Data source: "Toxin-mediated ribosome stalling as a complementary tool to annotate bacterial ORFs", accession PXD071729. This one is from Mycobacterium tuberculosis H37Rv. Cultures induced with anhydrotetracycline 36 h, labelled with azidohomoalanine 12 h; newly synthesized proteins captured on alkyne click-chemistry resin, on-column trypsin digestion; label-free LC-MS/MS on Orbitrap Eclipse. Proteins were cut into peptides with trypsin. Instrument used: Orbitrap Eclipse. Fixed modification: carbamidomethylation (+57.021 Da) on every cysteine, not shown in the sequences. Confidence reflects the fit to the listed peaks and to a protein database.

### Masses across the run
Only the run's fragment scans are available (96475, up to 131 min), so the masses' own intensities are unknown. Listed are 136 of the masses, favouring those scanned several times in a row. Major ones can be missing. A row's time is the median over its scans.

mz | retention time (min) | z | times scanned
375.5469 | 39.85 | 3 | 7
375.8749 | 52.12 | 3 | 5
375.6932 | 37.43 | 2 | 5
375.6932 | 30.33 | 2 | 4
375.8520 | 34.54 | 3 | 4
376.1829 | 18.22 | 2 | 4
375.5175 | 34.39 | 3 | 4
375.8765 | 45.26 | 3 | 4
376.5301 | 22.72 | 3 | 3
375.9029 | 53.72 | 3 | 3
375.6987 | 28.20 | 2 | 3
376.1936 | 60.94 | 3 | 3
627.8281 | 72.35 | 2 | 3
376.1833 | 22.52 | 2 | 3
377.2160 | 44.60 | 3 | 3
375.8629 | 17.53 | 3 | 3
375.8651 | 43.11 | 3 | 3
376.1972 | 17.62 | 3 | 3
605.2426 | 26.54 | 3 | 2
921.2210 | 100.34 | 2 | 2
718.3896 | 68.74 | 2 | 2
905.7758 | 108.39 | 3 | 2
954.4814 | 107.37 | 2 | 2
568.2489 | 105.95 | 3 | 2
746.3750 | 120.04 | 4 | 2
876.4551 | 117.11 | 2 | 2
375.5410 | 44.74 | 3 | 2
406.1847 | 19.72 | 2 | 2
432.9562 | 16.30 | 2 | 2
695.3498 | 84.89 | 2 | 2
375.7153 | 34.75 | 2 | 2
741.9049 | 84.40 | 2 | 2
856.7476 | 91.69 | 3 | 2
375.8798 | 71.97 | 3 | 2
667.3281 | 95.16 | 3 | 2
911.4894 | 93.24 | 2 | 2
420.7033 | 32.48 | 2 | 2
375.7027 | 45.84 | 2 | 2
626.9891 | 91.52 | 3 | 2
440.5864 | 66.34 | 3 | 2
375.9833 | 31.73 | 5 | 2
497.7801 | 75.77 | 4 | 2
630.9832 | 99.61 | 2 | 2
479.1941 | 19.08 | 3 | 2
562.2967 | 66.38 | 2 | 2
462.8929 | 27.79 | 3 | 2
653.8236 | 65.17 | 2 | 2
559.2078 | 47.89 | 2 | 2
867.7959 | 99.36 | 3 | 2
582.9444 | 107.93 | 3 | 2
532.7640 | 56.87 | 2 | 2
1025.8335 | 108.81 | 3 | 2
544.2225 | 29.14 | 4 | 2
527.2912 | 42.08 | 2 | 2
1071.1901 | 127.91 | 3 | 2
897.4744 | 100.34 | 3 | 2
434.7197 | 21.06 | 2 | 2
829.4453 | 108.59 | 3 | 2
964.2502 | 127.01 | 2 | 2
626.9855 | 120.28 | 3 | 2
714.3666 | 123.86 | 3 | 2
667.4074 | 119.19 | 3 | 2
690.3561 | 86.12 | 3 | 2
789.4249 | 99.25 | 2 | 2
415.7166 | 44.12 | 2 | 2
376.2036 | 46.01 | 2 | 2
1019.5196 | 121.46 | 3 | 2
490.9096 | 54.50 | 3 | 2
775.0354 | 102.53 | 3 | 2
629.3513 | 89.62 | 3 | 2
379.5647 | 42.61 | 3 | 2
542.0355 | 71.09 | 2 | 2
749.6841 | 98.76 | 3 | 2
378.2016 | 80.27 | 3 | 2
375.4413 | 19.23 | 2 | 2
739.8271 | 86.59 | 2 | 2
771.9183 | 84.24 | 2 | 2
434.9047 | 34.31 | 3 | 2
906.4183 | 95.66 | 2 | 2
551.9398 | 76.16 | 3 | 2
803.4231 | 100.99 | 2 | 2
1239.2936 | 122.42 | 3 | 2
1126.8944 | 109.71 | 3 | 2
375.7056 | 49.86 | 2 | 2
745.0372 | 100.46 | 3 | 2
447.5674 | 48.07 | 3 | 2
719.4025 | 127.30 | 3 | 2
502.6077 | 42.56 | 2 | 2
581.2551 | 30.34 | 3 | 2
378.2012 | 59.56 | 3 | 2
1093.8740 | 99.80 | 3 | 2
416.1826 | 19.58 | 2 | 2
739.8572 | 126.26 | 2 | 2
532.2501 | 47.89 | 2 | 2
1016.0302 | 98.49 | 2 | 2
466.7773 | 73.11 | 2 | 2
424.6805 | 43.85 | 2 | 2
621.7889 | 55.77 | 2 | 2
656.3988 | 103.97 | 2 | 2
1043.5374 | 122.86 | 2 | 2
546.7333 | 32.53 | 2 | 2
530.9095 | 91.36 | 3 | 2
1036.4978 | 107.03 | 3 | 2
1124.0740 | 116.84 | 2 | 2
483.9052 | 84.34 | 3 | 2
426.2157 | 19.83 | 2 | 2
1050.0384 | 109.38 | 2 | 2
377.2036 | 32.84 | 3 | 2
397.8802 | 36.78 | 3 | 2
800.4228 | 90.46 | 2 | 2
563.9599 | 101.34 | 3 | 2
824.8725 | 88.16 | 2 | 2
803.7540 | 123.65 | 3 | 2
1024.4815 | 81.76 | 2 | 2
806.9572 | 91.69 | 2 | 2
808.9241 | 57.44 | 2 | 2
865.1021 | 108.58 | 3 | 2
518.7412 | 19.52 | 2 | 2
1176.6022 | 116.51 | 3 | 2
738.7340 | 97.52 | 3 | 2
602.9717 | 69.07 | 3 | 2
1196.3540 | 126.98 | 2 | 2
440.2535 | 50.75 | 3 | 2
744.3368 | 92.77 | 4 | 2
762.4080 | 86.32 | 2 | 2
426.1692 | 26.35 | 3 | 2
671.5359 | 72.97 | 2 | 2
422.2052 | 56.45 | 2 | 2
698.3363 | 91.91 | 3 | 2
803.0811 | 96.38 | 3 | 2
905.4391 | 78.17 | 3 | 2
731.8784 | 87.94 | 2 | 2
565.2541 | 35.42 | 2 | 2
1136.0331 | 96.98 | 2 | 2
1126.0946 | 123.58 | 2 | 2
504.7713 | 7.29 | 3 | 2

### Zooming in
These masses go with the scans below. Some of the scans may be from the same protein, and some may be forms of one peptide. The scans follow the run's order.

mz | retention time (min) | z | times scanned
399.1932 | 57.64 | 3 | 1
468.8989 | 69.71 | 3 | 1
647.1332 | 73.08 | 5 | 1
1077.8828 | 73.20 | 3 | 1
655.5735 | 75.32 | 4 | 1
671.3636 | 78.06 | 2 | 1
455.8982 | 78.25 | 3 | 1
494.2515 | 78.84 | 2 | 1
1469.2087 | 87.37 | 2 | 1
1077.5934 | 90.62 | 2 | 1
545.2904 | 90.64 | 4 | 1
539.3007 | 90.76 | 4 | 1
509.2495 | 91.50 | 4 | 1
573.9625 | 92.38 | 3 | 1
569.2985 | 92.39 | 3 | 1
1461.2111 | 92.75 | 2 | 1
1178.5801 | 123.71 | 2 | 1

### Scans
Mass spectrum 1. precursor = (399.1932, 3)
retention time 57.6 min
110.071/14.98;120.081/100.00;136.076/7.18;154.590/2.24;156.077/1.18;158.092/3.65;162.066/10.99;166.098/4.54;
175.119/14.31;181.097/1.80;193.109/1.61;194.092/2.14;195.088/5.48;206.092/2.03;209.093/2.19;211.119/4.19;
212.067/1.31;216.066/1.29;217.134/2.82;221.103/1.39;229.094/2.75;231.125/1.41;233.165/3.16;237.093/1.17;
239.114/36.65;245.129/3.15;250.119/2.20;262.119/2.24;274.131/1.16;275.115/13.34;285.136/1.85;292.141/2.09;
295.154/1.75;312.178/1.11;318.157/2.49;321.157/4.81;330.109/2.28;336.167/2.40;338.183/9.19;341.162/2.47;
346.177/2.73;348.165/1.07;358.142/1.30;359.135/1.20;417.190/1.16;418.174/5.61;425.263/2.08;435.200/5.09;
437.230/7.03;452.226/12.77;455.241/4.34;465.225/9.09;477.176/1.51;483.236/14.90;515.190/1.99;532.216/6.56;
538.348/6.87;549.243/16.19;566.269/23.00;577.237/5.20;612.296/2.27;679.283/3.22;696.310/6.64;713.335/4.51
Hits:
1. HTPFFNNYR (confident, 99%)
Fragment annotation:
110.071/14.98 (immonium H);120.081/100.00 (immonium F);136.076/7.18 (immonium Y);154.590/2.24 (unknown);156.077/1.18 (unknown);158.092/3.65 (y1-NH3);162.066/10.99 (unknown);166.098/4.54 (unknown);
175.119/14.31 (y1);181.097/1.80 (unknown);193.109/1.61 (unknown);194.092/2.14 (unknown);195.088/5.48 (unknown);206.092/2.03 (unknown);209.093/2.19 (unknown);211.119/4.19 (a2);
212.067/1.31 (unknown);216.066/1.29 (unknown);217.134/2.82 (int PF-CO);221.103/1.39 (b2-H2O);229.094/2.75 (int NN);231.125/1.41 (unknown);233.165/3.16 (unknown);237.093/1.17 (unknown);
239.114/36.65 (b2);245.129/3.15 (int PF);250.119/2.20 (unknown);262.119/2.24 (int FN);274.131/1.16 (unknown);275.115/13.34 (unknown);285.136/1.85 (unknown);292.141/2.09 (unknown);
295.154/1.75 (unknown);312.178/1.11 (unknown);318.157/2.49 (b3-H2O);321.157/4.81 (y2-NH3);330.109/2.28 (unknown);336.167/2.40 (b3);338.183/9.19 (y2);341.162/2.47 (unknown);
346.177/2.73 (int TPF);348.165/1.07 (unknown);358.142/1.30 (unknown);359.135/1.20 (unknown);417.190/1.16 (unknown);418.174/5.61 (unknown);425.263/2.08 (unknown);435.200/5.09 (y3-NH3);
437.230/7.03 (unknown);452.226/12.77 (y3);455.241/4.34 (a4);465.225/9.09 (b4-H2O);477.176/1.51 (unknown);483.236/14.90 (b4);515.190/1.99 (unknown);532.216/6.56 (unknown);
538.348/6.87 (unknown);549.243/16.19 (y4-NH3);566.269/23.00 (y4);577.237/5.20 (unknown);612.296/2.27 (b5-H2O);679.283/3.22 (unknown);696.310/6.64 (y5-NH3);713.335/4.51 (y5)

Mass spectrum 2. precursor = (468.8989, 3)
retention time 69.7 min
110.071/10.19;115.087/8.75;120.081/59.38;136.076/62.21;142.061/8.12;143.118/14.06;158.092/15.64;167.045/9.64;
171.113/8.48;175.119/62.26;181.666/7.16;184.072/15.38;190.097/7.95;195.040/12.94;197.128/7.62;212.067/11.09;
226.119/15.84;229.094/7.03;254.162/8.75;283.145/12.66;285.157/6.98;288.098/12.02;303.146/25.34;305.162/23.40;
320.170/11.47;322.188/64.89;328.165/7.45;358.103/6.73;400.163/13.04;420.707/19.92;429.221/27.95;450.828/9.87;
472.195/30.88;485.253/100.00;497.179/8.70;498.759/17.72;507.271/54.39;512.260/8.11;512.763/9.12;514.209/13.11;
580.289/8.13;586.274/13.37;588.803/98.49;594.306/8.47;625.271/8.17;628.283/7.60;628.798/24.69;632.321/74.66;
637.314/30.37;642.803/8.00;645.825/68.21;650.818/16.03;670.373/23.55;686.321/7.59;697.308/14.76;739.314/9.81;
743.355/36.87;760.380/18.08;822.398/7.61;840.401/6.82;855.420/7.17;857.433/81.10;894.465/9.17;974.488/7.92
Hits:
1. NNYRPQFYFR (confident, 99%)
Fragment annotation:
110.071/10.19 (unknown);115.087/8.75 (unknown);120.081/59.38 (immonium F);136.076/62.21 (immonium Y);142.061/8.12 (unknown);143.118/14.06 (unknown);158.092/15.64 (y1-NH3);167.045/9.64 (unknown);
171.113/8.48 (unknown);175.119/62.26 (y1);181.666/7.16 (unknown);184.072/15.38 (unknown);190.097/7.95 (unknown);195.040/12.94 (unknown);197.128/7.62 (unknown);212.067/11.09 (b2-NH3);
226.119/15.84 (int PQ);229.094/7.03 (b2);254.162/8.75 (int RP);283.145/12.66 (unknown);285.157/6.98 (unknown);288.098/12.02 (unknown);303.146/25.34 (unknown);305.162/23.40 (y2-NH3);
320.170/11.47 (int YR);322.188/64.89 (y2);328.165/7.45 (unknown);358.103/6.73 (unknown);400.163/13.04 (unknown);420.707/19.92 (y6-NH3 2+);429.221/27.95 (y6 2+);450.828/9.87 (unknown);
472.195/30.88 (unknown);485.253/100.00 (y3);497.179/8.70 (unknown);498.759/17.72 (y7-NH3 2+);507.271/54.39 (y7 2+);512.260/8.11 (unknown);512.763/9.12 (unknown);514.209/13.11 (unknown);
580.289/8.13 (y8-NH3 2+);586.274/13.37 (unknown);588.803/98.49 (y8 2+);594.306/8.47 (unknown);625.271/8.17 (unknown);628.283/7.60 (b5-NH3);628.798/24.69 (unknown);632.321/74.66 (y4);
637.314/30.37 (y9-NH3 2+);642.803/8.00 (unknown);645.825/68.21 (y9 2+);650.818/16.03 (unknown);670.373/23.55 (unknown);686.321/7.59 (unknown);697.308/14.76 (unknown);739.314/9.81 (unknown);
743.355/36.87 (y5-NH3);760.380/18.08 (y5);822.398/7.61 (unknown);840.401/6.82 (y6-NH3);855.420/7.17 (unknown);857.433/81.10 (y6);894.465/9.17 (unknown);974.488/7.92 (unknown)

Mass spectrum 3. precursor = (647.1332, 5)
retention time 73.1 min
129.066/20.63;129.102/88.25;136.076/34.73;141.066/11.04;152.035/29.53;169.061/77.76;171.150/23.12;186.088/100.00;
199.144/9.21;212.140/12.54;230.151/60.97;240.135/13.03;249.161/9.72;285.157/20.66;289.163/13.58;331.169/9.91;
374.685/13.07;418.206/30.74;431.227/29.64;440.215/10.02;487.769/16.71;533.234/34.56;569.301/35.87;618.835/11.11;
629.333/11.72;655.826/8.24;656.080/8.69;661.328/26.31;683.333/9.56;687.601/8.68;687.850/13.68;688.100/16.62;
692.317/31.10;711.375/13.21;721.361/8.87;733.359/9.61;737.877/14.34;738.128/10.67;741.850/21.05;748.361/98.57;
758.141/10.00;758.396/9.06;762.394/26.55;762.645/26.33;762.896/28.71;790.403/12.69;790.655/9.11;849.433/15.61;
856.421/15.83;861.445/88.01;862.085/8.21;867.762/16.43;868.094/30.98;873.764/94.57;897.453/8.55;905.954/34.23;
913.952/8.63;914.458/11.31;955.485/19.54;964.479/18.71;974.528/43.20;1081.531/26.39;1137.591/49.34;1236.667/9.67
Hits:
1. GQVVTKPGTTTPHTEFEGQVYILSKDEGGR (confident, 99%)
Fragment annotation:
129.066/20.63 (unknown);129.102/88.25 (unknown);136.076/34.73 (immonium Y);141.066/11.04 (unknown);152.035/29.53 (unknown);169.061/77.76 (b2-NH3);171.150/23.12 (int VV-CO);186.088/100.00 (b2);
199.144/9.21 (int VV);212.140/12.54 (int TK-H2O);230.151/60.97 (int TK);240.135/13.03 (unknown);249.161/9.72 (unknown);285.157/20.66 (b3);289.163/13.58 (y3);331.169/9.91 (y6 2+);
374.685/13.07 (y7 2+);418.206/30.74 (y4);431.227/29.64 (y8 2+);440.215/10.02 (unknown);487.769/16.71 (y9 2+);533.234/34.56 (y5);569.301/35.87 (y10 2+);618.835/11.11 (y11 2+);
629.333/11.72 (unknown);655.826/8.24 (unknown);656.080/8.69 (unknown);661.328/26.31 (y6);683.333/9.56 (unknown);687.601/8.68 (unknown);687.850/13.68 (unknown);688.100/16.62 (unknown);
692.317/31.10 (unknown);711.375/13.21 (y13 2+);721.361/8.87 (y19 3+);733.359/9.61 (unknown);737.877/14.34 (unknown);738.128/10.67 (unknown);741.850/21.05 (unknown);748.361/98.57 (y7);
758.141/10.00 (unknown);758.396/9.06 (unknown);762.394/26.55 (unknown);762.645/26.33 (unknown);762.896/28.71 (unknown);790.403/12.69 (unknown);790.655/9.11 (unknown);849.433/15.61 (y15 2+);
856.421/15.83 (unknown);861.445/88.01 (y8);862.085/8.21 (unknown);867.762/16.43 (unknown);868.094/30.98 (unknown);873.764/94.57 (y24 3+);897.453/8.55 (unknown);905.954/34.23 (b17 2+);
913.952/8.63 (y16 2+);914.458/11.31 (y16 2+ iso1);955.485/19.54 (unknown);964.479/18.71 (y17 2+);974.528/43.20 (y9);1081.531/26.39 (y19 2+);1137.591/49.34 (y10);1236.667/9.67 (y11)

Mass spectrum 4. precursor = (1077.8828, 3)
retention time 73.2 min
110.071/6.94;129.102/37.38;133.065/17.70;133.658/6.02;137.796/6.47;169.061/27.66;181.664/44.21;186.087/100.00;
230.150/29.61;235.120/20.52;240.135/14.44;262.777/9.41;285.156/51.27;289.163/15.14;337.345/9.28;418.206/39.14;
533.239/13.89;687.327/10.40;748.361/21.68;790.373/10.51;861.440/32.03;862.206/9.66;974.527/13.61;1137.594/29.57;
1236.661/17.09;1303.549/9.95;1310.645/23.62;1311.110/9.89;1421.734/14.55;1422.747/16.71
Same neutral mass as scan 3, in a different charge state and at about the same time. The peaks in common include that scan's y3, y4, y5, y7, y8, y9, y10 and y11.
Hits:
1. GQVVTKPGTTTPHTEFEGQVYILSKDEGGR (fairly confident, 90%)
Fragment annotation:
110.071/6.94 (immonium H);129.102/37.38 (unknown);133.065/17.70 (unknown);133.658/6.02 (unknown);137.796/6.47 (unknown);169.061/27.66 (b2-NH3);181.664/44.21 (unknown);186.087/100.00 (b2);
230.150/29.61 (int TK);235.120/20.52 (int PH);240.135/14.44 (unknown);262.777/9.41 (unknown);285.156/51.27 (b3);289.163/15.14 (y3);337.345/9.28 (unknown);418.206/39.14 (y4);
533.239/13.89 (y5);687.327/10.40 (unknown);748.361/21.68 (y7);790.373/10.51 (unknown);861.440/32.03 (y8);862.206/9.66 (unknown);974.527/13.61 (y9);1137.594/29.57 (y10);
1236.661/17.09 (y11);1303.549/9.95 (unknown);1310.645/23.62 (unknown);1311.110/9.89 (unknown);1421.734/14.55 (y13);1422.747/16.71 (y13 iso1)

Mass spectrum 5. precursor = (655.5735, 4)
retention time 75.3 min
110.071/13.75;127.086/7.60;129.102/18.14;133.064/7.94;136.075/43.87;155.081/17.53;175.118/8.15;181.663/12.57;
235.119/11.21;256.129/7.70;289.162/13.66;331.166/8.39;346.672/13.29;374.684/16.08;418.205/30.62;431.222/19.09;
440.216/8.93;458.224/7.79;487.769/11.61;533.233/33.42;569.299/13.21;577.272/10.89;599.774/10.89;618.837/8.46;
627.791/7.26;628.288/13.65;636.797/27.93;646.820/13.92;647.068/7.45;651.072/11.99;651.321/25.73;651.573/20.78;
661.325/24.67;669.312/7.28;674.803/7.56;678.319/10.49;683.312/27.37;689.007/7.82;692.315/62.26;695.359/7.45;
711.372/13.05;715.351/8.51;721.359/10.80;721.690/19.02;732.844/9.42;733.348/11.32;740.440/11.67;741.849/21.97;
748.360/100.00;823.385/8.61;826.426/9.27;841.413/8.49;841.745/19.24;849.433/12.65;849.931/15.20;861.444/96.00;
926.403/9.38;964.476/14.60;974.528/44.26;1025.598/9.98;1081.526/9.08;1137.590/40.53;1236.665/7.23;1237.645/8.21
Against scan 4, the neutral mass is about 612.36 Da lighter. The peaks in common include scan 4's y3, y4, y5, y7, y8, y9, y10 and y11.
Hits:
1. PGTTTPHTEFEGQVYILSKDEGGR (confident, 99%)
Fragment annotation:
110.071/13.75 (immonium H);127.086/7.60 (a2);129.102/18.14 (unknown);133.064/7.94 (unknown);136.075/43.87 (immonium Y);155.081/17.53 (b2);175.118/8.15 (y1);181.663/12.57 (unknown);
235.119/11.21 (int PH);256.129/7.70 (b3);289.162/13.66 (y3);331.166/8.39 (y6 2+);346.672/13.29 (b7 2+);374.684/16.08 (y7 2+);418.205/30.62 (y4);431.222/19.09 (y8 2+);
440.216/8.93 (b5-H2O);458.224/7.79 (b5);487.769/11.61 (y9 2+);533.233/33.42 (y5);569.299/13.21 (y10 2+);577.272/10.89 (unknown);599.774/10.89 (b11 2+);618.837/8.46 (y11 2+);
627.791/7.26 (unknown);628.288/13.65 (b12 2+);636.797/27.93 (unknown);646.820/13.92 (unknown);647.068/7.45 (unknown);651.072/11.99 (prec-H2O 4+);651.321/25.73 (prec-NH3 4+);651.573/20.78 (prec-NH3 4+ iso1);
661.325/24.67 (y6);669.312/7.28 (unknown);674.803/7.56 (unknown);678.319/10.49 (unknown);683.312/27.37 (b13-H2O 2+);689.007/7.82 (y18 3+);692.315/62.26 (b13 2+);695.359/7.45 (unknown);
711.372/13.05 (y13 2+);715.351/8.51 (unknown);721.359/10.80 (y19 3+);721.690/19.02 (y19 3+ iso1);732.844/9.42 (b14-H2O 2+);733.348/11.32 (b14-H2O 2+ iso1);740.440/11.67 (unknown);741.849/21.97 (b14 2+);
748.360/100.00 (y7);823.385/8.61 (b15 2+);826.426/9.27 (unknown);841.413/8.49 (y23 3+);841.745/19.24 (y23 3+ iso1);849.433/12.65 (y15 2+);849.931/15.20 (y15 2+ iso1);861.444/96.00 (y8);
926.403/9.38 (unknown);964.476/14.60 (y17 2+);974.528/44.26 (y9);1025.598/9.98 (unknown);1081.526/9.08 (y19 2+);1137.590/40.53 (y10);1236.665/7.23 (y11);1237.645/8.21 (unknown)

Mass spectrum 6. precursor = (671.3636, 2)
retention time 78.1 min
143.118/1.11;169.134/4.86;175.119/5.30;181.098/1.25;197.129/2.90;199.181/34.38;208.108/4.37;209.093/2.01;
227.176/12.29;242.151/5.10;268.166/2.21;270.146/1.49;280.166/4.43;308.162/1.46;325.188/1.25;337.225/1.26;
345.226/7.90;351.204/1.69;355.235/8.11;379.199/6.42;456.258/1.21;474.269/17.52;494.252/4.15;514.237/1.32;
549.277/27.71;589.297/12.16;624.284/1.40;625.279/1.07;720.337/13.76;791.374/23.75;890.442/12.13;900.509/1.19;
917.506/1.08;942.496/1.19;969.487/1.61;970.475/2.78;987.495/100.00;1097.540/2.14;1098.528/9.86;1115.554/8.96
Hits:
1. LIQPVAMDEGLR (confident, 99%)
Fragment annotation:
143.118/1.11 (unknown);169.134/4.86 (int PV-CO);175.119/5.30 (y1);181.098/1.25 (unknown);197.129/2.90 (int PV);199.181/34.38 (a2);208.108/4.37 (unknown);209.093/2.01 (unknown);
227.176/12.29 (b2);242.151/5.10 (int IQ);268.166/2.21 (int PVA);270.146/1.49 (unknown);280.166/4.43 (unknown);308.162/1.46 (unknown);325.188/1.25 (int QPV);337.225/1.26 (b3-H2O);
345.226/7.90 (y3);351.204/1.69 (unknown);355.235/8.11 (b3);379.199/6.42 (unknown);456.258/1.21 (y4-H2O);474.269/17.52 (y4);494.252/4.15 (y9 2+);514.237/1.32 (int PVAMD);
549.277/27.71 (y10-H2O 2+);589.297/12.16 (y5);624.284/1.40 (unknown);625.279/1.07 (unknown);720.337/13.76 (y6);791.374/23.75 (y7);890.442/12.13 (y8);900.509/1.19 (unknown);
917.506/1.08 (unknown);942.496/1.19 (unknown);969.487/1.61 (y9-H2O);970.475/2.78 (y9-NH3);987.495/100.00 (y9);1097.540/2.14 (y10-H2O);1098.528/9.86 (y10-NH3);1115.554/8.96 (y10)

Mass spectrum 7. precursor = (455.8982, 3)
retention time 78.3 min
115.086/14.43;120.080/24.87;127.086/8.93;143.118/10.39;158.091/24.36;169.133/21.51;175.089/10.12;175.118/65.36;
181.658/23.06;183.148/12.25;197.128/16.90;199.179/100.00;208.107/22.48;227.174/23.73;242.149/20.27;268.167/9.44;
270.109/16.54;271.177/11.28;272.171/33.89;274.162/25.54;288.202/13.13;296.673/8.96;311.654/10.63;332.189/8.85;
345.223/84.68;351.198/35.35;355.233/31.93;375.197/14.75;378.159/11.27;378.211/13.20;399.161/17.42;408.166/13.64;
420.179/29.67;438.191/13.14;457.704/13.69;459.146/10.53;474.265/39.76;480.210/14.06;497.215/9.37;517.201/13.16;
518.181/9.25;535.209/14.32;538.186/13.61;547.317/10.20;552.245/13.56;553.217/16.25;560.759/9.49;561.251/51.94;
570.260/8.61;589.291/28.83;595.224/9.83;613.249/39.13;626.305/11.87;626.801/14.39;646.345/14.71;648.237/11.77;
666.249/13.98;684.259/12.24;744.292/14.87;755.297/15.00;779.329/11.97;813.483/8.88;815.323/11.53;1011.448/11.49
Relative to scan 6, the neutral mass is about 23.96 Da heavier. Recurring here: that scan's b2, b3, y1, y3 and y4. Moved by the same mass: that scan's y5 to 613.249, y6 to 744.292, y7 to 815.323, y9 to 1011.448.
Hits:
1. LIQPVAMDEGLR, carrying an aluminium ion in place of three protons (+23.958 Da) at an undetermined site (fairly confident, 90%)
Fragment annotation:
115.086/14.43 (unknown);120.080/24.87 (unknown);127.086/8.93 (unknown);143.118/10.39 (unknown);158.091/24.36 (y1-NH3);169.133/21.51 (int PV-CO);175.089/10.12 (unknown);175.118/65.36 (y1);
181.658/23.06 (unknown);183.148/12.25 (unknown);197.128/16.90 (int PV);199.179/100.00 (a2);208.107/22.48 (unknown);227.174/23.73 (b2);242.149/20.27 (int IQ);268.167/9.44 (unknown);
270.109/16.54 (unknown);271.177/11.28 (y2-NH3);272.171/33.89 (unknown);274.162/25.54 (unknown);288.202/13.13 (y2);296.673/8.96 (unknown);311.654/10.63 (unknown);332.189/8.85 (unknown);
345.223/84.68 (y3);351.198/35.35 (unknown);355.233/31.93 (b3);375.197/14.75 (unknown);378.159/11.27 (unknown);378.211/13.20 (unknown);399.161/17.42 (y7-H2O 2+);408.166/13.64 (y7 2+);
420.179/29.67 (unknown);438.191/13.14 (unknown);457.704/13.69 (y8 2+);459.146/10.53 (unknown);474.265/39.76 (y4);480.210/14.06 (unknown);497.215/9.37 (y9-H2O 2+);517.201/13.16 (unknown);
518.181/9.25 (unknown);535.209/14.32 (unknown);538.186/13.61 (int PVAMD(al));547.317/10.20 (unknown);552.245/13.56 (unknown);553.217/16.25 (unknown);560.759/9.49 (unknown);561.251/51.94 (y10-H2O 2+);
570.260/8.61 (y10 2+);589.291/28.83 (unknown);595.224/9.83 (unknown);613.249/39.13 (y5);626.305/11.87 (unknown);626.801/14.39 (y11 2+);646.345/14.71 (unknown);648.237/11.77 (unknown);
666.249/13.98 (unknown);684.259/12.24 (unknown);744.292/14.87 (y6);755.297/15.00 (unknown);779.329/11.97 (unknown);813.483/8.88 (unknown);815.323/11.53 (y7);1011.448/11.49 (y9)

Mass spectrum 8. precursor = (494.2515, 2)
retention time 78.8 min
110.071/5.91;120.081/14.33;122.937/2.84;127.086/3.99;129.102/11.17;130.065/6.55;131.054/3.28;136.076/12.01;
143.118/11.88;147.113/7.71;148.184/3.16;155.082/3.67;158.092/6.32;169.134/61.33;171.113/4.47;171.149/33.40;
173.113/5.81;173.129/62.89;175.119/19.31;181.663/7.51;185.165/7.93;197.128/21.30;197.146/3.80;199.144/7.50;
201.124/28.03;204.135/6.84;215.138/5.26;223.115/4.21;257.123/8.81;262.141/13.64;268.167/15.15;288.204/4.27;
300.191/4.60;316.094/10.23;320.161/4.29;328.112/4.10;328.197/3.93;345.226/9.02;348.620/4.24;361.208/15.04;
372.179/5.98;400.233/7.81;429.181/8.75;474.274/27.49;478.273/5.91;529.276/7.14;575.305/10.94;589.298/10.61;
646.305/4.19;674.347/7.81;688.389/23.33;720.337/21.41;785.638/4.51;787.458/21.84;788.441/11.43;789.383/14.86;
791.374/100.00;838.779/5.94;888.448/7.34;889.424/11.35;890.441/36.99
Compared with scan 6, this peptide measures about 354.22 Da lighter. Recurring here: scan 6's y1, y3, y4, y5, y6, y7 and y8.
Hits:
1. PVAMDEGLR (confident, 99%)
Fragment annotation:
110.071/5.91 (unknown);120.081/14.33 (unknown);122.937/2.84 (unknown);127.086/3.99 (unknown);129.102/11.17 (unknown);130.065/6.55 (unknown);131.054/3.28 (unknown);136.076/12.01 (unknown);
143.118/11.88 (int VA-CO);147.113/7.71 (unknown);148.184/3.16 (unknown);155.082/3.67 (unknown);158.092/6.32 (y1-NH3);169.134/61.33 (a2);171.113/4.47 (int VA);171.149/33.40 (unknown);
173.113/5.81 (unknown);173.129/62.89 (unknown);175.119/19.31 (y1);181.663/7.51 (unknown);185.165/7.93 (unknown);197.128/21.30 (b2);197.146/3.80 (unknown);199.144/7.50 (unknown);
201.124/28.03 (unknown);204.135/6.84 (unknown);215.138/5.26 (unknown);223.115/4.21 (unknown);257.123/8.81 (unknown);262.141/13.64 (unknown);268.167/15.15 (b3);288.204/4.27 (y2);
300.191/4.60 (unknown);316.094/10.23 (unknown);320.161/4.29 (unknown);328.112/4.10 (unknown);328.197/3.93 (y3-NH3);345.226/9.02 (y3);348.620/4.24 (unknown);361.208/15.04 (unknown);
372.179/5.98 (unknown);400.233/7.81 (unknown);429.181/8.75 (unknown);474.274/27.49 (y4);478.273/5.91 (unknown);529.276/7.14 (unknown);575.305/10.94 (unknown);589.298/10.61 (y5);
646.305/4.19 (unknown);674.347/7.81 (unknown);688.389/23.33 (unknown);720.337/21.41 (y6);785.638/4.51 (unknown);787.458/21.84 (unknown);788.441/11.43 (unknown);789.383/14.86 (unknown);
791.374/100.00 (y7);838.779/5.94 (unknown);888.448/7.34 (unknown);889.424/11.35 (unknown);890.441/36.99 (y8)

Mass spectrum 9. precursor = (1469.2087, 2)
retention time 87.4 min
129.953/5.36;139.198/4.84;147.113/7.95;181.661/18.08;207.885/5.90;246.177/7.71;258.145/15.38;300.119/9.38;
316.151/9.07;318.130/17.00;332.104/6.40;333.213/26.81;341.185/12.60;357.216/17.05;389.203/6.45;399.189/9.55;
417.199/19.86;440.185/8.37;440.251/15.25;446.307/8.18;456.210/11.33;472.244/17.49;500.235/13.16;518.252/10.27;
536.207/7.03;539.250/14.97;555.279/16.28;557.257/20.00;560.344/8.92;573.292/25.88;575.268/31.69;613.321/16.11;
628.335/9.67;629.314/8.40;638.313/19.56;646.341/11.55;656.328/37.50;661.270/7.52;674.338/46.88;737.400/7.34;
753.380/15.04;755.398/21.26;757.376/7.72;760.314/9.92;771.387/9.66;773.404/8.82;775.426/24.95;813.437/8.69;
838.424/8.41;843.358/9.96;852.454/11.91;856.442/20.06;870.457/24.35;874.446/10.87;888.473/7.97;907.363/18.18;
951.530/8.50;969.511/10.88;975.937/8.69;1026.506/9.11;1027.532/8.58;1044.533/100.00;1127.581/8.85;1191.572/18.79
Hits:
1. TTDVTGVVTLPEGTEM(ox)VM(ox)PGDNTNISVK (confident, 99%)
Fragment annotation:
129.953/5.36 (unknown);139.198/4.84 (unknown);147.113/7.95 (y1);181.661/18.08 (unknown);207.885/5.90 (unknown);246.177/7.71 (y2);258.145/15.38 (int VTG);300.119/9.38 (b3-H2O);
316.151/9.07 (int TDV);318.130/17.00 (b3);332.104/6.40 (unknown);333.213/26.81 (y3);341.185/12.60 (unknown);357.216/17.05 (int VTGV);389.203/6.45 (a4);399.189/9.55 (b4-H2O);
417.199/19.86 (b4);440.185/8.37 (unknown);440.251/15.25 (unknown);446.307/8.18 (unknown);456.210/11.33 (unknown);472.244/17.49 (unknown);500.235/13.16 (b5-H2O);518.252/10.27 (b5);
536.207/7.03 (unknown);539.250/14.97 (unknown);555.279/16.28 (unknown);557.257/20.00 (b6-H2O);560.344/8.92 (y5);573.292/25.88 (unknown);575.268/31.69 (b6);613.321/16.11 (unknown);
628.335/9.67 (unknown);629.314/8.40 (unknown);638.313/19.56 (unknown);646.341/11.55 (a7);656.328/37.50 (b7-H2O);661.270/7.52 (unknown);674.338/46.88 (b7);737.400/7.34 (unknown);
753.380/15.04 (unknown);755.398/21.26 (b8-H2O);757.376/7.72 (unknown);760.314/9.92 (unknown);771.387/9.66 (unknown);773.404/8.82 (b8);775.426/24.95 (y7);813.437/8.69 (unknown);
838.424/8.41 (unknown);843.358/9.96 (unknown);852.454/11.91 (unknown);856.442/20.06 (b9-H2O);870.457/24.35 (unknown);874.446/10.87 (b9);888.473/7.97 (unknown);907.363/18.18 (unknown);
951.530/8.50 (unknown);969.511/10.88 (b10-H2O);975.937/8.69 (y18 2+);1026.506/9.11 (y10-H2O);1027.532/8.58 (unknown);1044.533/100.00 (y10);1127.581/8.85 (unknown);1191.572/18.79 (y11)

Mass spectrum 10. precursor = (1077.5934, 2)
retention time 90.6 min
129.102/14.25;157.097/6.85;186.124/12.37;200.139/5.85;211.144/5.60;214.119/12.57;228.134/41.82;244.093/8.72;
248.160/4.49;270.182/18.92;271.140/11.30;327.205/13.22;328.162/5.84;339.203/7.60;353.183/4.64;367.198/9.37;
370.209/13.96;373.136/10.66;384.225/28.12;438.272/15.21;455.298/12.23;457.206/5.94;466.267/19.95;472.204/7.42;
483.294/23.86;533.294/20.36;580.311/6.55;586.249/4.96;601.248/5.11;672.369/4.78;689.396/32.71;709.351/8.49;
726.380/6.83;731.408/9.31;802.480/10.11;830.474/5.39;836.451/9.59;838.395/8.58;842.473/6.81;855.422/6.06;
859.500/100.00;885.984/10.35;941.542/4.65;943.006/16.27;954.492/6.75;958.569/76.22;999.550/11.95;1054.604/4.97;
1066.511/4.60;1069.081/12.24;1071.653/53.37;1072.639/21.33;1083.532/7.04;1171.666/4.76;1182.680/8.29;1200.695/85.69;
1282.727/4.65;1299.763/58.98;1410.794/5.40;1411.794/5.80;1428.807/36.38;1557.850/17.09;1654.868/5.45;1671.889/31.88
Hits:
1. GVINVNEEVEIVGIRPSTTK (confident, 99%)
Fragment annotation:
129.102/14.25 (a2);157.097/6.85 (b2);186.124/12.37 (int NV-CO);200.139/5.85 (int IN-CO);211.144/5.60 (unknown);214.119/12.57 (int NV);228.134/41.82 (int IN);244.093/8.72 (int NE);
248.160/4.49 (y2);270.182/18.92 (b3);271.140/11.30 (unknown);327.205/13.22 (int VIN);328.162/5.84 (int NVN);339.203/7.60 (unknown);353.183/4.64 (unknown);367.198/9.37 (b4-NH3);
370.209/13.96 (unknown);373.136/10.66 (int NEE);384.225/28.12 (b4);438.272/15.21 (unknown);455.298/12.23 (a5);457.206/5.94 (int NVNE);466.267/19.95 (b5-NH3);472.204/7.42 (int VNEE);
483.294/23.86 (b5);533.294/20.36 (y5);580.311/6.55 (b6-NH3);586.249/4.96 (unknown);601.248/5.11 (unknown);672.369/4.78 (y6-NH3);689.396/32.71 (y6);709.351/8.49 (b7-NH3);
726.380/6.83 (b7);731.408/9.31 (unknown);802.480/10.11 (y7);830.474/5.39 (unknown);836.451/9.59 (y15 2+);838.395/8.58 (b8-NH3);842.473/6.81 (y8-NH3);855.422/6.06 (b8);
859.500/100.00 (y8);885.984/10.35 (y16 2+);941.542/4.65 (y9-NH3);943.006/16.27 (y17 2+);954.492/6.75 (b9);958.569/76.22 (y9);999.550/11.95 (y18 2+);1054.604/4.97 (unknown);
1066.511/4.60 (b10-NH3);1069.081/12.24 (prec-NH3 2+);1071.653/53.37 (y10);1072.639/21.33 (unknown);1083.532/7.04 (b10);1171.666/4.76 (unknown);1182.680/8.29 (y11-H2O);1200.695/85.69 (y11);
1282.727/4.65 (y12-NH3);1299.763/58.98 (y12);1410.794/5.40 (y13-H2O);1411.794/5.80 (y13-H2O iso1);1428.807/36.38 (y13);1557.850/17.09 (y14);1654.868/5.45 (y15-NH3);1671.889/31.88 (y15)

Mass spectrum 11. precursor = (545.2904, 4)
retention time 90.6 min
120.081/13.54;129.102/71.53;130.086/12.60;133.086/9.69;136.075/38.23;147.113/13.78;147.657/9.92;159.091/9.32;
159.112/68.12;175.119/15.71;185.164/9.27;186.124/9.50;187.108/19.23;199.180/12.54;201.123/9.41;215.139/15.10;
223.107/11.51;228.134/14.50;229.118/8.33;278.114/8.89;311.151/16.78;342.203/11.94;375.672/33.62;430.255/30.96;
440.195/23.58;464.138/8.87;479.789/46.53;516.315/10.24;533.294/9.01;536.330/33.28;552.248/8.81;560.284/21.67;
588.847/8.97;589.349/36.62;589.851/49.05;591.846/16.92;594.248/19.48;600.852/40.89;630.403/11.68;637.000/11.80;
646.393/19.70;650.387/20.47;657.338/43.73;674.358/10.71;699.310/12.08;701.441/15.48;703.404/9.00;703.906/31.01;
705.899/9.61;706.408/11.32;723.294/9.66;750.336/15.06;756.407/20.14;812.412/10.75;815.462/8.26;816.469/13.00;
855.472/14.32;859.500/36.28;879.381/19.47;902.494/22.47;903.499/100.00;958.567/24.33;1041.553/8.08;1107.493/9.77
Hits:
1. GVINVNEEVEIVGIRPSTTK plus an aluminium ion in place of three protons (+23.958 Da), site not determined (tentative, 40%)
Fragment annotation:
120.081/13.54 (unknown);129.102/71.53 (a2);130.086/12.60 (y1-NH3);133.086/9.69 (unknown);136.075/38.23 (unknown);147.113/13.78 (y1);147.657/9.92 (unknown);159.091/9.32 (unknown);
159.112/68.12 (unknown);175.119/15.71 (unknown);185.164/9.27 (unknown);186.124/9.50 (unknown);187.108/19.23 (unknown);199.180/12.54 (unknown);201.123/9.41 (unknown);215.139/15.10 (unknown);
223.107/11.51 (unknown);228.134/14.50 (unknown);229.118/8.33 (unknown);278.114/8.89 (unknown);311.151/16.78 (unknown);342.203/11.94 (int VEI);375.672/33.62 (unknown);430.255/30.96 (y8 2+);
440.195/23.58 (unknown);464.138/8.87 (unknown);479.789/46.53 (y9 2+);516.315/10.24 (unknown);533.294/9.01 (y5);536.330/33.28 (y10 2+);552.248/8.81 (unknown);560.284/21.67 (unknown);
588.847/8.97 (unknown);589.349/36.62 (unknown);589.851/49.05 (unknown);591.846/16.92 (y11-H2O 2+);594.248/19.48 (unknown);600.852/40.89 (y11 2+);630.403/11.68 (unknown);637.000/11.80 (y17 3+);
646.393/19.70 (unknown);650.387/20.47 (y12 2+);657.338/43.73 (unknown);674.358/10.71 (unknown);699.310/12.08 (unknown);701.441/15.48 (unknown);703.404/9.00 (unknown);703.906/31.01 (unknown);
705.899/9.61 (y13-H2O 2+);706.408/11.32 (unknown);723.294/9.66 (unknown);750.336/15.06 (b7);756.407/20.14 (unknown);812.412/10.75 (unknown);815.462/8.26 (unknown);816.469/13.00 (unknown);
855.472/14.32 (unknown);859.500/36.28 (y8);879.381/19.47 (b8);902.494/22.47 (unknown);903.499/100.00 (unknown);958.567/24.33 (y9);1041.553/8.08 (unknown);1107.493/9.77 (b10)

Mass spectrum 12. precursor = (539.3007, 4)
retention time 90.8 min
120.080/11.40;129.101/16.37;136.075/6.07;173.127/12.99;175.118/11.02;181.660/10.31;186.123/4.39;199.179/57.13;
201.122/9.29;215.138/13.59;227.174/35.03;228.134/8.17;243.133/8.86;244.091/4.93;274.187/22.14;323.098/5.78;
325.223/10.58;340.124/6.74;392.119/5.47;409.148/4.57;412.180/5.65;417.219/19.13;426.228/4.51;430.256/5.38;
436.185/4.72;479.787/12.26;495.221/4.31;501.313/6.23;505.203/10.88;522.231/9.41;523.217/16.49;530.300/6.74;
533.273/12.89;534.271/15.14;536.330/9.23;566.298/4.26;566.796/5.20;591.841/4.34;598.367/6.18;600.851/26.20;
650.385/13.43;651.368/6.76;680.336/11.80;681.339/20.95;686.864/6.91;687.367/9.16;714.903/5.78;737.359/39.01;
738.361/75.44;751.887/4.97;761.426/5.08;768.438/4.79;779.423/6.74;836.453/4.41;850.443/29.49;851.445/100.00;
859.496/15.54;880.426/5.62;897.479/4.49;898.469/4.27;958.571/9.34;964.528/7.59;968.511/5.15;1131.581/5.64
Same neutral mass as scan 10, at another charge and at about the same time. Shared peaks include scan 10's y8, y9 and y15 2+.
Hits:
1. GVINVNEEVEIVGIRPSTTK (fairly confident, 90%)
Fragment annotation:
120.080/11.40 (unknown);129.101/16.37 (a2);136.075/6.07 (unknown);173.127/12.99 (unknown);175.118/11.02 (unknown);181.660/10.31 (unknown);186.123/4.39 (unknown);199.179/57.13 (unknown);
201.122/9.29 (unknown);215.138/13.59 (unknown);227.174/35.03 (unknown);228.134/8.17 (unknown);243.133/8.86 (unknown);244.091/4.93 (unknown);274.187/22.14 (unknown);323.098/5.78 (unknown);
325.223/10.58 (unknown);340.124/6.74 (unknown);392.119/5.47 (unknown);409.148/4.57 (unknown);412.180/5.65 (unknown);417.219/19.13 (unknown);426.228/4.51 (unknown);430.256/5.38 (y8 2+);
436.185/4.72 (unknown);479.787/12.26 (y9 2+);495.221/4.31 (unknown);501.313/6.23 (unknown);505.203/10.88 (unknown);522.231/9.41 (unknown);523.217/16.49 (unknown);530.300/6.74 (unknown);
533.273/12.89 (unknown);534.271/15.14 (unknown);536.330/9.23 (y10 2+);566.298/4.26 (unknown);566.796/5.20 (unknown);591.841/4.34 (y11-H2O 2+);598.367/6.18 (unknown);600.851/26.20 (y11 2+);
650.385/13.43 (y12 2+);651.368/6.76 (unknown);680.336/11.80 (unknown);681.339/20.95 (unknown);686.864/6.91 (unknown);687.367/9.16 (unknown);714.903/5.78 (y13 2+);737.359/39.01 (unknown);
738.361/75.44 (unknown);751.887/4.97 (unknown);761.426/5.08 (unknown);768.438/4.79 (unknown);779.423/6.74 (y14 2+);836.453/4.41 (y15 2+);850.443/29.49 (unknown);851.445/100.00 (b16-NH3 2+);
859.496/15.54 (y8);880.426/5.62 (unknown);897.479/4.49 (unknown);898.469/4.27 (unknown);958.571/9.34 (y9);964.528/7.59 (unknown);968.511/5.15 (unknown);1131.581/5.64 (unknown)

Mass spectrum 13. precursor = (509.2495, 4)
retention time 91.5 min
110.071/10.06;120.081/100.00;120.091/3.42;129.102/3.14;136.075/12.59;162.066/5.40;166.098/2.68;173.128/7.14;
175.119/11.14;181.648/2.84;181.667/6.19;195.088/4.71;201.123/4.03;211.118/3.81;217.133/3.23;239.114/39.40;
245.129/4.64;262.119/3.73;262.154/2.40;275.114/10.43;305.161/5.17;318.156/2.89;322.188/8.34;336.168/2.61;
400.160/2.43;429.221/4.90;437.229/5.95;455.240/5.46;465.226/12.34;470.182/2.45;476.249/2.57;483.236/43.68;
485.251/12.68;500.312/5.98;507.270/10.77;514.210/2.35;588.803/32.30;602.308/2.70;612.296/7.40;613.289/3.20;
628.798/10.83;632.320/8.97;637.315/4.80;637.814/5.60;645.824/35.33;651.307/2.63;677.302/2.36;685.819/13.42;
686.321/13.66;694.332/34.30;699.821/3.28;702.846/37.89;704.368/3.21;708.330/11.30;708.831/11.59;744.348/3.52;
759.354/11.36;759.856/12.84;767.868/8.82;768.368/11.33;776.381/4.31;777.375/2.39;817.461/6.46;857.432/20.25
Compared with scan 2, this peptide measures about 629.29 Da heavier. The peaks in common include scan 2's y2, y3, y4, y6, y6 2+, y7 2+, y8 2+ and y9 2+.
Hits:
1. HTPFFNNYRPQFYFR (confident, 99%)
Fragment annotation:
110.071/10.06 (immonium H);120.081/100.00 (immonium F);120.091/3.42 (unknown);129.102/3.14 (unknown);136.075/12.59 (immonium Y);162.066/5.40 (unknown);166.098/2.68 (unknown);173.128/7.14 (unknown);
175.119/11.14 (y1);181.648/2.84 (unknown);181.667/6.19 (unknown);195.088/4.71 (unknown);201.123/4.03 (unknown);211.118/3.81 (a2);217.133/3.23 (int PF-CO);239.114/39.40 (b2);
245.129/4.64 (int PF);262.119/3.73 (int FN);262.154/2.40 (unknown);275.114/10.43 (unknown);305.161/5.17 (y2-NH3);318.156/2.89 (b3-H2O);322.188/8.34 (y2);336.168/2.61 (b3);
400.160/2.43 (unknown);429.221/4.90 (y6 2+);437.229/5.95 (unknown);455.240/5.46 (a4);465.226/12.34 (b4-H2O);470.182/2.45 (unknown);476.249/2.57 (unknown);483.236/43.68 (b4);
485.251/12.68 (y3);500.312/5.98 (unknown);507.270/10.77 (y7 2+);514.210/2.35 (unknown);588.803/32.30 (y8 2+);602.308/2.70 (unknown);612.296/7.40 (b5-H2O);613.289/3.20 (unknown);
628.798/10.83 (b10-H2O 2+);632.320/8.97 (y4);637.315/4.80 (y9-NH3 2+);637.814/5.60 (b10 2+);645.824/35.33 (y9 2+);651.307/2.63 (unknown);677.302/2.36 (unknown);685.819/13.42 (unknown);
686.321/13.66 (unknown);694.332/34.30 (y10-NH3 2+);699.821/3.28 (unknown);702.846/37.89 (y10 2+);704.368/3.21 (unknown);708.330/11.30 (unknown);708.831/11.59 (unknown);744.348/3.52 (b6);
759.354/11.36 (unknown);759.856/12.84 (unknown);767.868/8.82 (y11-NH3 2+);768.368/11.33 (y11-NH3 2+ iso1);776.381/4.31 (y11 2+);777.375/2.39 (unknown);817.461/6.46 (unknown);857.432/20.25 (y6)

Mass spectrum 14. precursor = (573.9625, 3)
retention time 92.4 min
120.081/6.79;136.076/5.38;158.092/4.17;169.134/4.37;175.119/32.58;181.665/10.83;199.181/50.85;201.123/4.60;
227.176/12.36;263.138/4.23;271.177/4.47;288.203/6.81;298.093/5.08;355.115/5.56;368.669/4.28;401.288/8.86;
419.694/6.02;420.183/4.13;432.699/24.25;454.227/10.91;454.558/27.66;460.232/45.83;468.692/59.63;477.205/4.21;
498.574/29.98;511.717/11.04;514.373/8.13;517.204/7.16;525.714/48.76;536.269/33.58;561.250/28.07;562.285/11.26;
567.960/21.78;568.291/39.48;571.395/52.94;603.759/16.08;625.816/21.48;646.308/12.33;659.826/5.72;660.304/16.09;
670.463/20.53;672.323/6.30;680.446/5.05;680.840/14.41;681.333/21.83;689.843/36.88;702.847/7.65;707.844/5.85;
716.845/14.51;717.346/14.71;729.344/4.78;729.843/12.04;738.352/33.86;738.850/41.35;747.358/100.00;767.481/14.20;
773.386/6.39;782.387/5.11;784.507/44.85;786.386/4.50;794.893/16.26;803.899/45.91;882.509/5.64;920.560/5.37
Hits:
1. LLDQGQAGDNVGLLLR + a calcium ion in place of two protons (+37.947 Da) (site open) (fairly confident, 90%)
Fragment annotation:
120.081/6.79 (unknown);136.076/5.38 (unknown);158.092/4.17 (y1-NH3);169.134/4.37 (unknown);175.119/32.58 (y1);181.665/10.83 (unknown);199.181/50.85 (a2);201.123/4.60 (unknown);
227.176/12.36 (b2);263.138/4.23 (unknown);271.177/4.47 (y2-NH3);288.203/6.81 (y2);298.093/5.08 (unknown);355.115/5.56 (unknown);368.669/4.28 (unknown);401.288/8.86 (y3);
419.694/6.02 (unknown);420.183/4.13 (unknown);432.699/24.25 (unknown);454.227/10.91 (unknown);454.558/27.66 (unknown);460.232/45.83 (y13 3+);468.692/59.63 (unknown);477.205/4.21 (unknown);
498.574/29.98 (y14 3+);511.717/11.04 (unknown);514.373/8.13 (y4);517.204/7.16 (unknown);525.714/48.76 (unknown);536.269/33.58 (y15 3+);561.250/28.07 (unknown);562.285/11.26 (unknown);
567.960/21.78 (prec-H2O 3+);568.291/39.48 (prec-NH3 3+);571.395/52.94 (y5);603.759/16.08 (unknown);625.816/21.48 (y12 2+);646.308/12.33 (unknown);659.826/5.72 (unknown);660.304/16.09 (unknown);
670.463/20.53 (y6);672.323/6.30 (unknown);680.446/5.05 (unknown);680.840/14.41 (y13-H2O 2+);681.333/21.83 (y13-NH3 2+);689.843/36.88 (y13 2+);702.847/7.65 (unknown);707.844/5.85 (unknown);
716.845/14.51 (unknown);717.346/14.71 (unknown);729.344/4.78 (unknown);729.843/12.04 (unknown);738.352/33.86 (y14-H2O 2+);738.850/41.35 (y14-NH3 2+);747.358/100.00 (y14 2+);767.481/14.20 (y7-NH3);
773.386/6.39 (unknown);782.387/5.11 (unknown);784.507/44.85 (y7);786.386/4.50 (unknown);794.893/16.26 (y15-H2O 2+);803.899/45.91 (y15 2+);882.509/5.64 (unknown);920.560/5.37 (unknown)

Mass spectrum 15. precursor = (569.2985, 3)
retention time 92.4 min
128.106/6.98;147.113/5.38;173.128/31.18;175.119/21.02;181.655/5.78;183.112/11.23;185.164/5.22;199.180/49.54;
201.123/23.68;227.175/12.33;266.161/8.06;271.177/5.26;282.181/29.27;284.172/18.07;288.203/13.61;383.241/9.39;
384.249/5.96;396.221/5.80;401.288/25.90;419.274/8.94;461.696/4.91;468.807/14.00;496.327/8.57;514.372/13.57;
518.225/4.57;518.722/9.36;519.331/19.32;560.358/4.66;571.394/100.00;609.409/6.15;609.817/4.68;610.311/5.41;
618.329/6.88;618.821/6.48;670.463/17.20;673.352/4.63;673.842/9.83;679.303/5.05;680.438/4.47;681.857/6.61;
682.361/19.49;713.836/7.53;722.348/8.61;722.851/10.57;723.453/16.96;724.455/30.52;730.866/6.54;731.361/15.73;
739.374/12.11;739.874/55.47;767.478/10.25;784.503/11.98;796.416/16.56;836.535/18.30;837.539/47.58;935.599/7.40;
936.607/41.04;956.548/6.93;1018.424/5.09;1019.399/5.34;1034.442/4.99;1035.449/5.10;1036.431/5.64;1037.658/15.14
Relative to scan 14, this peptide measures about 13.99 Da lighter. Recurring here: scan 14's b2, y1, y2, y3, y4, y5, y6 and y7.
Hits:
1. LLDQGQAGDNVGLLLR plus an aluminium ion in place of three protons (+23.958 Da), site not determined (fairly confident, 90%)
Fragment annotation:
128.106/6.98 (unknown);147.113/5.38 (unknown);173.128/31.18 (unknown);175.119/21.02 (y1);181.655/5.78 (unknown);183.112/11.23 (unknown);185.164/5.22 (unknown);199.180/49.54 (a2);
201.123/23.68 (unknown);227.175/12.33 (b2);266.161/8.06 (unknown);271.177/5.26 (y2-NH3);282.181/29.27 (unknown);284.172/18.07 (unknown);288.203/13.61 (y2);383.241/9.39 (unknown);
384.249/5.96 (unknown);396.221/5.80 (unknown);401.288/25.90 (y3);419.274/8.94 (unknown);461.696/4.91 (unknown);468.807/14.00 (unknown);496.327/8.57 (unknown);514.372/13.57 (y4);
518.225/4.57 (unknown);518.722/9.36 (unknown);519.331/19.32 (unknown);560.358/4.66 (unknown);571.394/100.00 (y5);609.409/6.15 (unknown);609.817/4.68 (unknown);610.311/5.41 (unknown);
618.329/6.88 (unknown);618.821/6.48 (unknown);670.463/17.20 (y6);673.352/4.63 (unknown);673.842/9.83 (unknown);679.303/5.05 (b6);680.438/4.47 (unknown);681.857/6.61 (unknown);
682.361/19.49 (unknown);713.836/7.53 (unknown);722.348/8.61 (unknown);722.851/10.57 (unknown);723.453/16.96 (unknown);724.455/30.52 (unknown);730.866/6.54 (unknown);731.361/15.73 (y14-H2O 2+);
739.374/12.11 (unknown);739.874/55.47 (unknown);767.478/10.25 (y7-NH3);784.503/11.98 (y7);796.416/16.56 (unknown);836.535/18.30 (unknown);837.539/47.58 (unknown);935.599/7.40 (unknown);
936.607/41.04 (unknown);956.548/6.93 (y9);1018.424/5.09 (b10-H2O);1019.399/5.34 (b10-NH3);1034.442/4.99 (unknown);1035.449/5.10 (unknown);1036.431/5.64 (b10);1037.658/15.14 (unknown)

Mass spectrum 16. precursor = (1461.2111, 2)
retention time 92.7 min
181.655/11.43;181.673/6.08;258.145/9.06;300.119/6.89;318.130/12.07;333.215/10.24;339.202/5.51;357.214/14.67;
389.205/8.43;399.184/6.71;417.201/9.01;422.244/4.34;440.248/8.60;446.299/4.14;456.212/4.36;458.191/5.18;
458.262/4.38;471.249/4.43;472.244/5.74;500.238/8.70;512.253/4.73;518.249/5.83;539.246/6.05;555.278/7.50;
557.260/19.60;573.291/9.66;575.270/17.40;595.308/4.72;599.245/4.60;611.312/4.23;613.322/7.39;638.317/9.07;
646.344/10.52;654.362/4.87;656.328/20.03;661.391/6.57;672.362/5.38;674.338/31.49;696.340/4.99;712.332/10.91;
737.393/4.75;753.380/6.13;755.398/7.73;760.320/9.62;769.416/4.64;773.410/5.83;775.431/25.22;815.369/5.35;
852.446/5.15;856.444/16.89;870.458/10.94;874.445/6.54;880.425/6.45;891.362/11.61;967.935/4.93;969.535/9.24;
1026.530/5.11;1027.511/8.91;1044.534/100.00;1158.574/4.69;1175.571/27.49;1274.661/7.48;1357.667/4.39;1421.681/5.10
Compared with scan 9, the neutral mass is about 16.00 Da lighter. Recurring here: scan 9's b5, b6, b7, b8, b9, y3, y7 and y10. Shifted by that mass, divided by the ion's charge: scan 9's y11 to 1175.571, y18 2+ to 967.935.
Hits:
1. TTDVTGVVTLPEGTEM(ox)VMPGDNTNISVK (confident, 99%)
Fragment annotation:
181.655/11.43 (unknown);181.673/6.08 (unknown);258.145/9.06 (int VTG);300.119/6.89 (b3-H2O);318.130/12.07 (b3);333.215/10.24 (y3);339.202/5.51 (unknown);357.214/14.67 (int VTGV);
389.205/8.43 (a4);399.184/6.71 (b4-H2O);417.201/9.01 (b4);422.244/4.34 (unknown);440.248/8.60 (unknown);446.299/4.14 (y4);456.212/4.36 (unknown);458.191/5.18 (unknown);
458.262/4.38 (unknown);471.249/4.43 (unknown);472.244/5.74 (unknown);500.238/8.70 (b5-H2O);512.253/4.73 (unknown);518.249/5.83 (b5);539.246/6.05 (unknown);555.278/7.50 (unknown);
557.260/19.60 (b6-H2O);573.291/9.66 (unknown);575.270/17.40 (b6);595.308/4.72 (unknown);599.245/4.60 (int PGDNTN);611.312/4.23 (unknown);613.322/7.39 (unknown);638.317/9.07 (unknown);
646.344/10.52 (a7);654.362/4.87 (unknown);656.328/20.03 (b7-H2O);661.391/6.57 (y6);672.362/5.38 (unknown);674.338/31.49 (b7);696.340/4.99 (unknown);712.332/10.91 (unknown);
737.393/4.75 (unknown);753.380/6.13 (unknown);755.398/7.73 (b8-H2O);760.320/9.62 (unknown);769.416/4.64 (unknown);773.410/5.83 (b8);775.431/25.22 (y7);815.369/5.35 (unknown);
852.446/5.15 (unknown);856.444/16.89 (b9-H2O);870.458/10.94 (unknown);874.445/6.54 (b9);880.425/6.45 (unknown);891.362/11.61 (unknown);967.935/4.93 (y18 2+);969.535/9.24 (b10-H2O);
1026.530/5.11 (y10-H2O);1027.511/8.91 (y10-NH3);1044.534/100.00 (y10);1158.574/4.69 (unknown);1175.571/27.49 (y11);1274.661/7.48 (y12);1357.667/4.39 (unknown);1421.681/5.10 (y13)

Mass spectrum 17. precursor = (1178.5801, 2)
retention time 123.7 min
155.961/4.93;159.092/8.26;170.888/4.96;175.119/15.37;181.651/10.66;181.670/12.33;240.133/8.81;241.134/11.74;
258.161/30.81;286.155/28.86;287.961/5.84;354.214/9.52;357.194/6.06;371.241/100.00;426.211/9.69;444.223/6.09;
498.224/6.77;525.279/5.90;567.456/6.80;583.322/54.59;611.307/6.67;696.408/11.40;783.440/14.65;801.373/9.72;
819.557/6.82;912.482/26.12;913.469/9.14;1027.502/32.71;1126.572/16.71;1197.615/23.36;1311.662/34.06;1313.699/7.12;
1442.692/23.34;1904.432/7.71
Hits:
1. WVASVEELMNAVDESIPDPVR (confident, 99%)
Fragment annotation:
155.961/4.93 (unknown);159.092/8.26 (immonium W);170.888/4.96 (unknown);175.119/15.37 (y1);181.651/10.66 (unknown);181.670/12.33 (unknown);240.133/8.81 (unknown);241.134/11.74 (unknown);
258.161/30.81 (a2);286.155/28.86 (b2);287.961/5.84 (unknown);354.214/9.52 (y3-NH3);357.194/6.06 (b3);371.241/100.00 (y3);426.211/9.69 (b4-H2O);444.223/6.09 (b4);
498.224/6.77 (unknown);525.279/5.90 (b5-H2O);567.456/6.80 (unknown);583.322/54.59 (y5);611.307/6.67 (unknown);696.408/11.40 (y6);783.440/14.65 (y7);801.373/9.72 (b7);
819.557/6.82 (unknown);912.482/26.12 (y8);913.469/9.14 (unknown);1027.502/32.71 (y9);1126.572/16.71 (y10);1197.615/23.36 (y11);1311.662/34.06 (y12);1313.699/7.12 (unknown);
1442.692/23.34 (y13);1904.432/7.71 (unknown)

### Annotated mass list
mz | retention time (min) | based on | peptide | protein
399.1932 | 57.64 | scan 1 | HTPFFNNYR | tuf
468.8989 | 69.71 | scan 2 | NNYRPQFYFR | tuf
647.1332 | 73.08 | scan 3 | GQVVTKPGTTTPHTEFEGQVYILSKDEGGR | tuf
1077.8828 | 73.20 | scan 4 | GQVVTKPGTTTPHTEFEGQVYILSKDEGGR | tuf
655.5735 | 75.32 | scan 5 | PGTTTPHTEFEGQVYILSKDEGGR | tuf
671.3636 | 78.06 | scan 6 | LIQPVAMDEGLR | tuf
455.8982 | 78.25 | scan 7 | LIQPVAMDEGLR, carrying an aluminium ion in place of three protons (+23.958 Da) at an undetermined site | tuf
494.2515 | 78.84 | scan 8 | PVAMDEGLR | tuf
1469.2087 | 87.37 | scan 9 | TTDVTGVVTLPEGTEM(ox)VM(ox)PGDNTNISVK | tuf
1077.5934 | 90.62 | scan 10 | GVINVNEEVEIVGIRPSTTK | tuf
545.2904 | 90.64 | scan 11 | GVINVNEEVEIVGIRPSTTK, carrying an aluminium ion in place of three protons (+23.958 Da) at an undetermined site (only a guess) | tuf, if the peptide is right
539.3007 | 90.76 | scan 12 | GVINVNEEVEIVGIRPSTTK | tuf
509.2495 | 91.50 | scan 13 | HTPFFNNYRPQFYFR | tuf
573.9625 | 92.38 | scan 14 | LLDQGQAGDNVGLLLR plus a calcium ion in place of two protons (+37.947 Da), site not determined | tuf
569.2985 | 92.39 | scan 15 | LLDQGQAGDNVGLLLR, carrying an aluminium ion in place of three protons (+23.958 Da) at an undetermined site | tuf
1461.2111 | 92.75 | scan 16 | TTDVTGVVTLPEGTEM(ox)VMPGDNTNISVK | tuf
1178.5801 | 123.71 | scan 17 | WVASVEELMNAVDESIPDPVR | tuf

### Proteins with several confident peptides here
- Scans 1, 2, 3, 4, 5, 6, 7, 8, 9, 10, 12, 13, 14, 15, 16 and 17: 11 peptides of Elongation factor Tu (tuf, P9WNN1). These scans cover residues 186-206, 236-255, 267-282 and 292-376 of its 396 residues. Scan 11 may belong here too.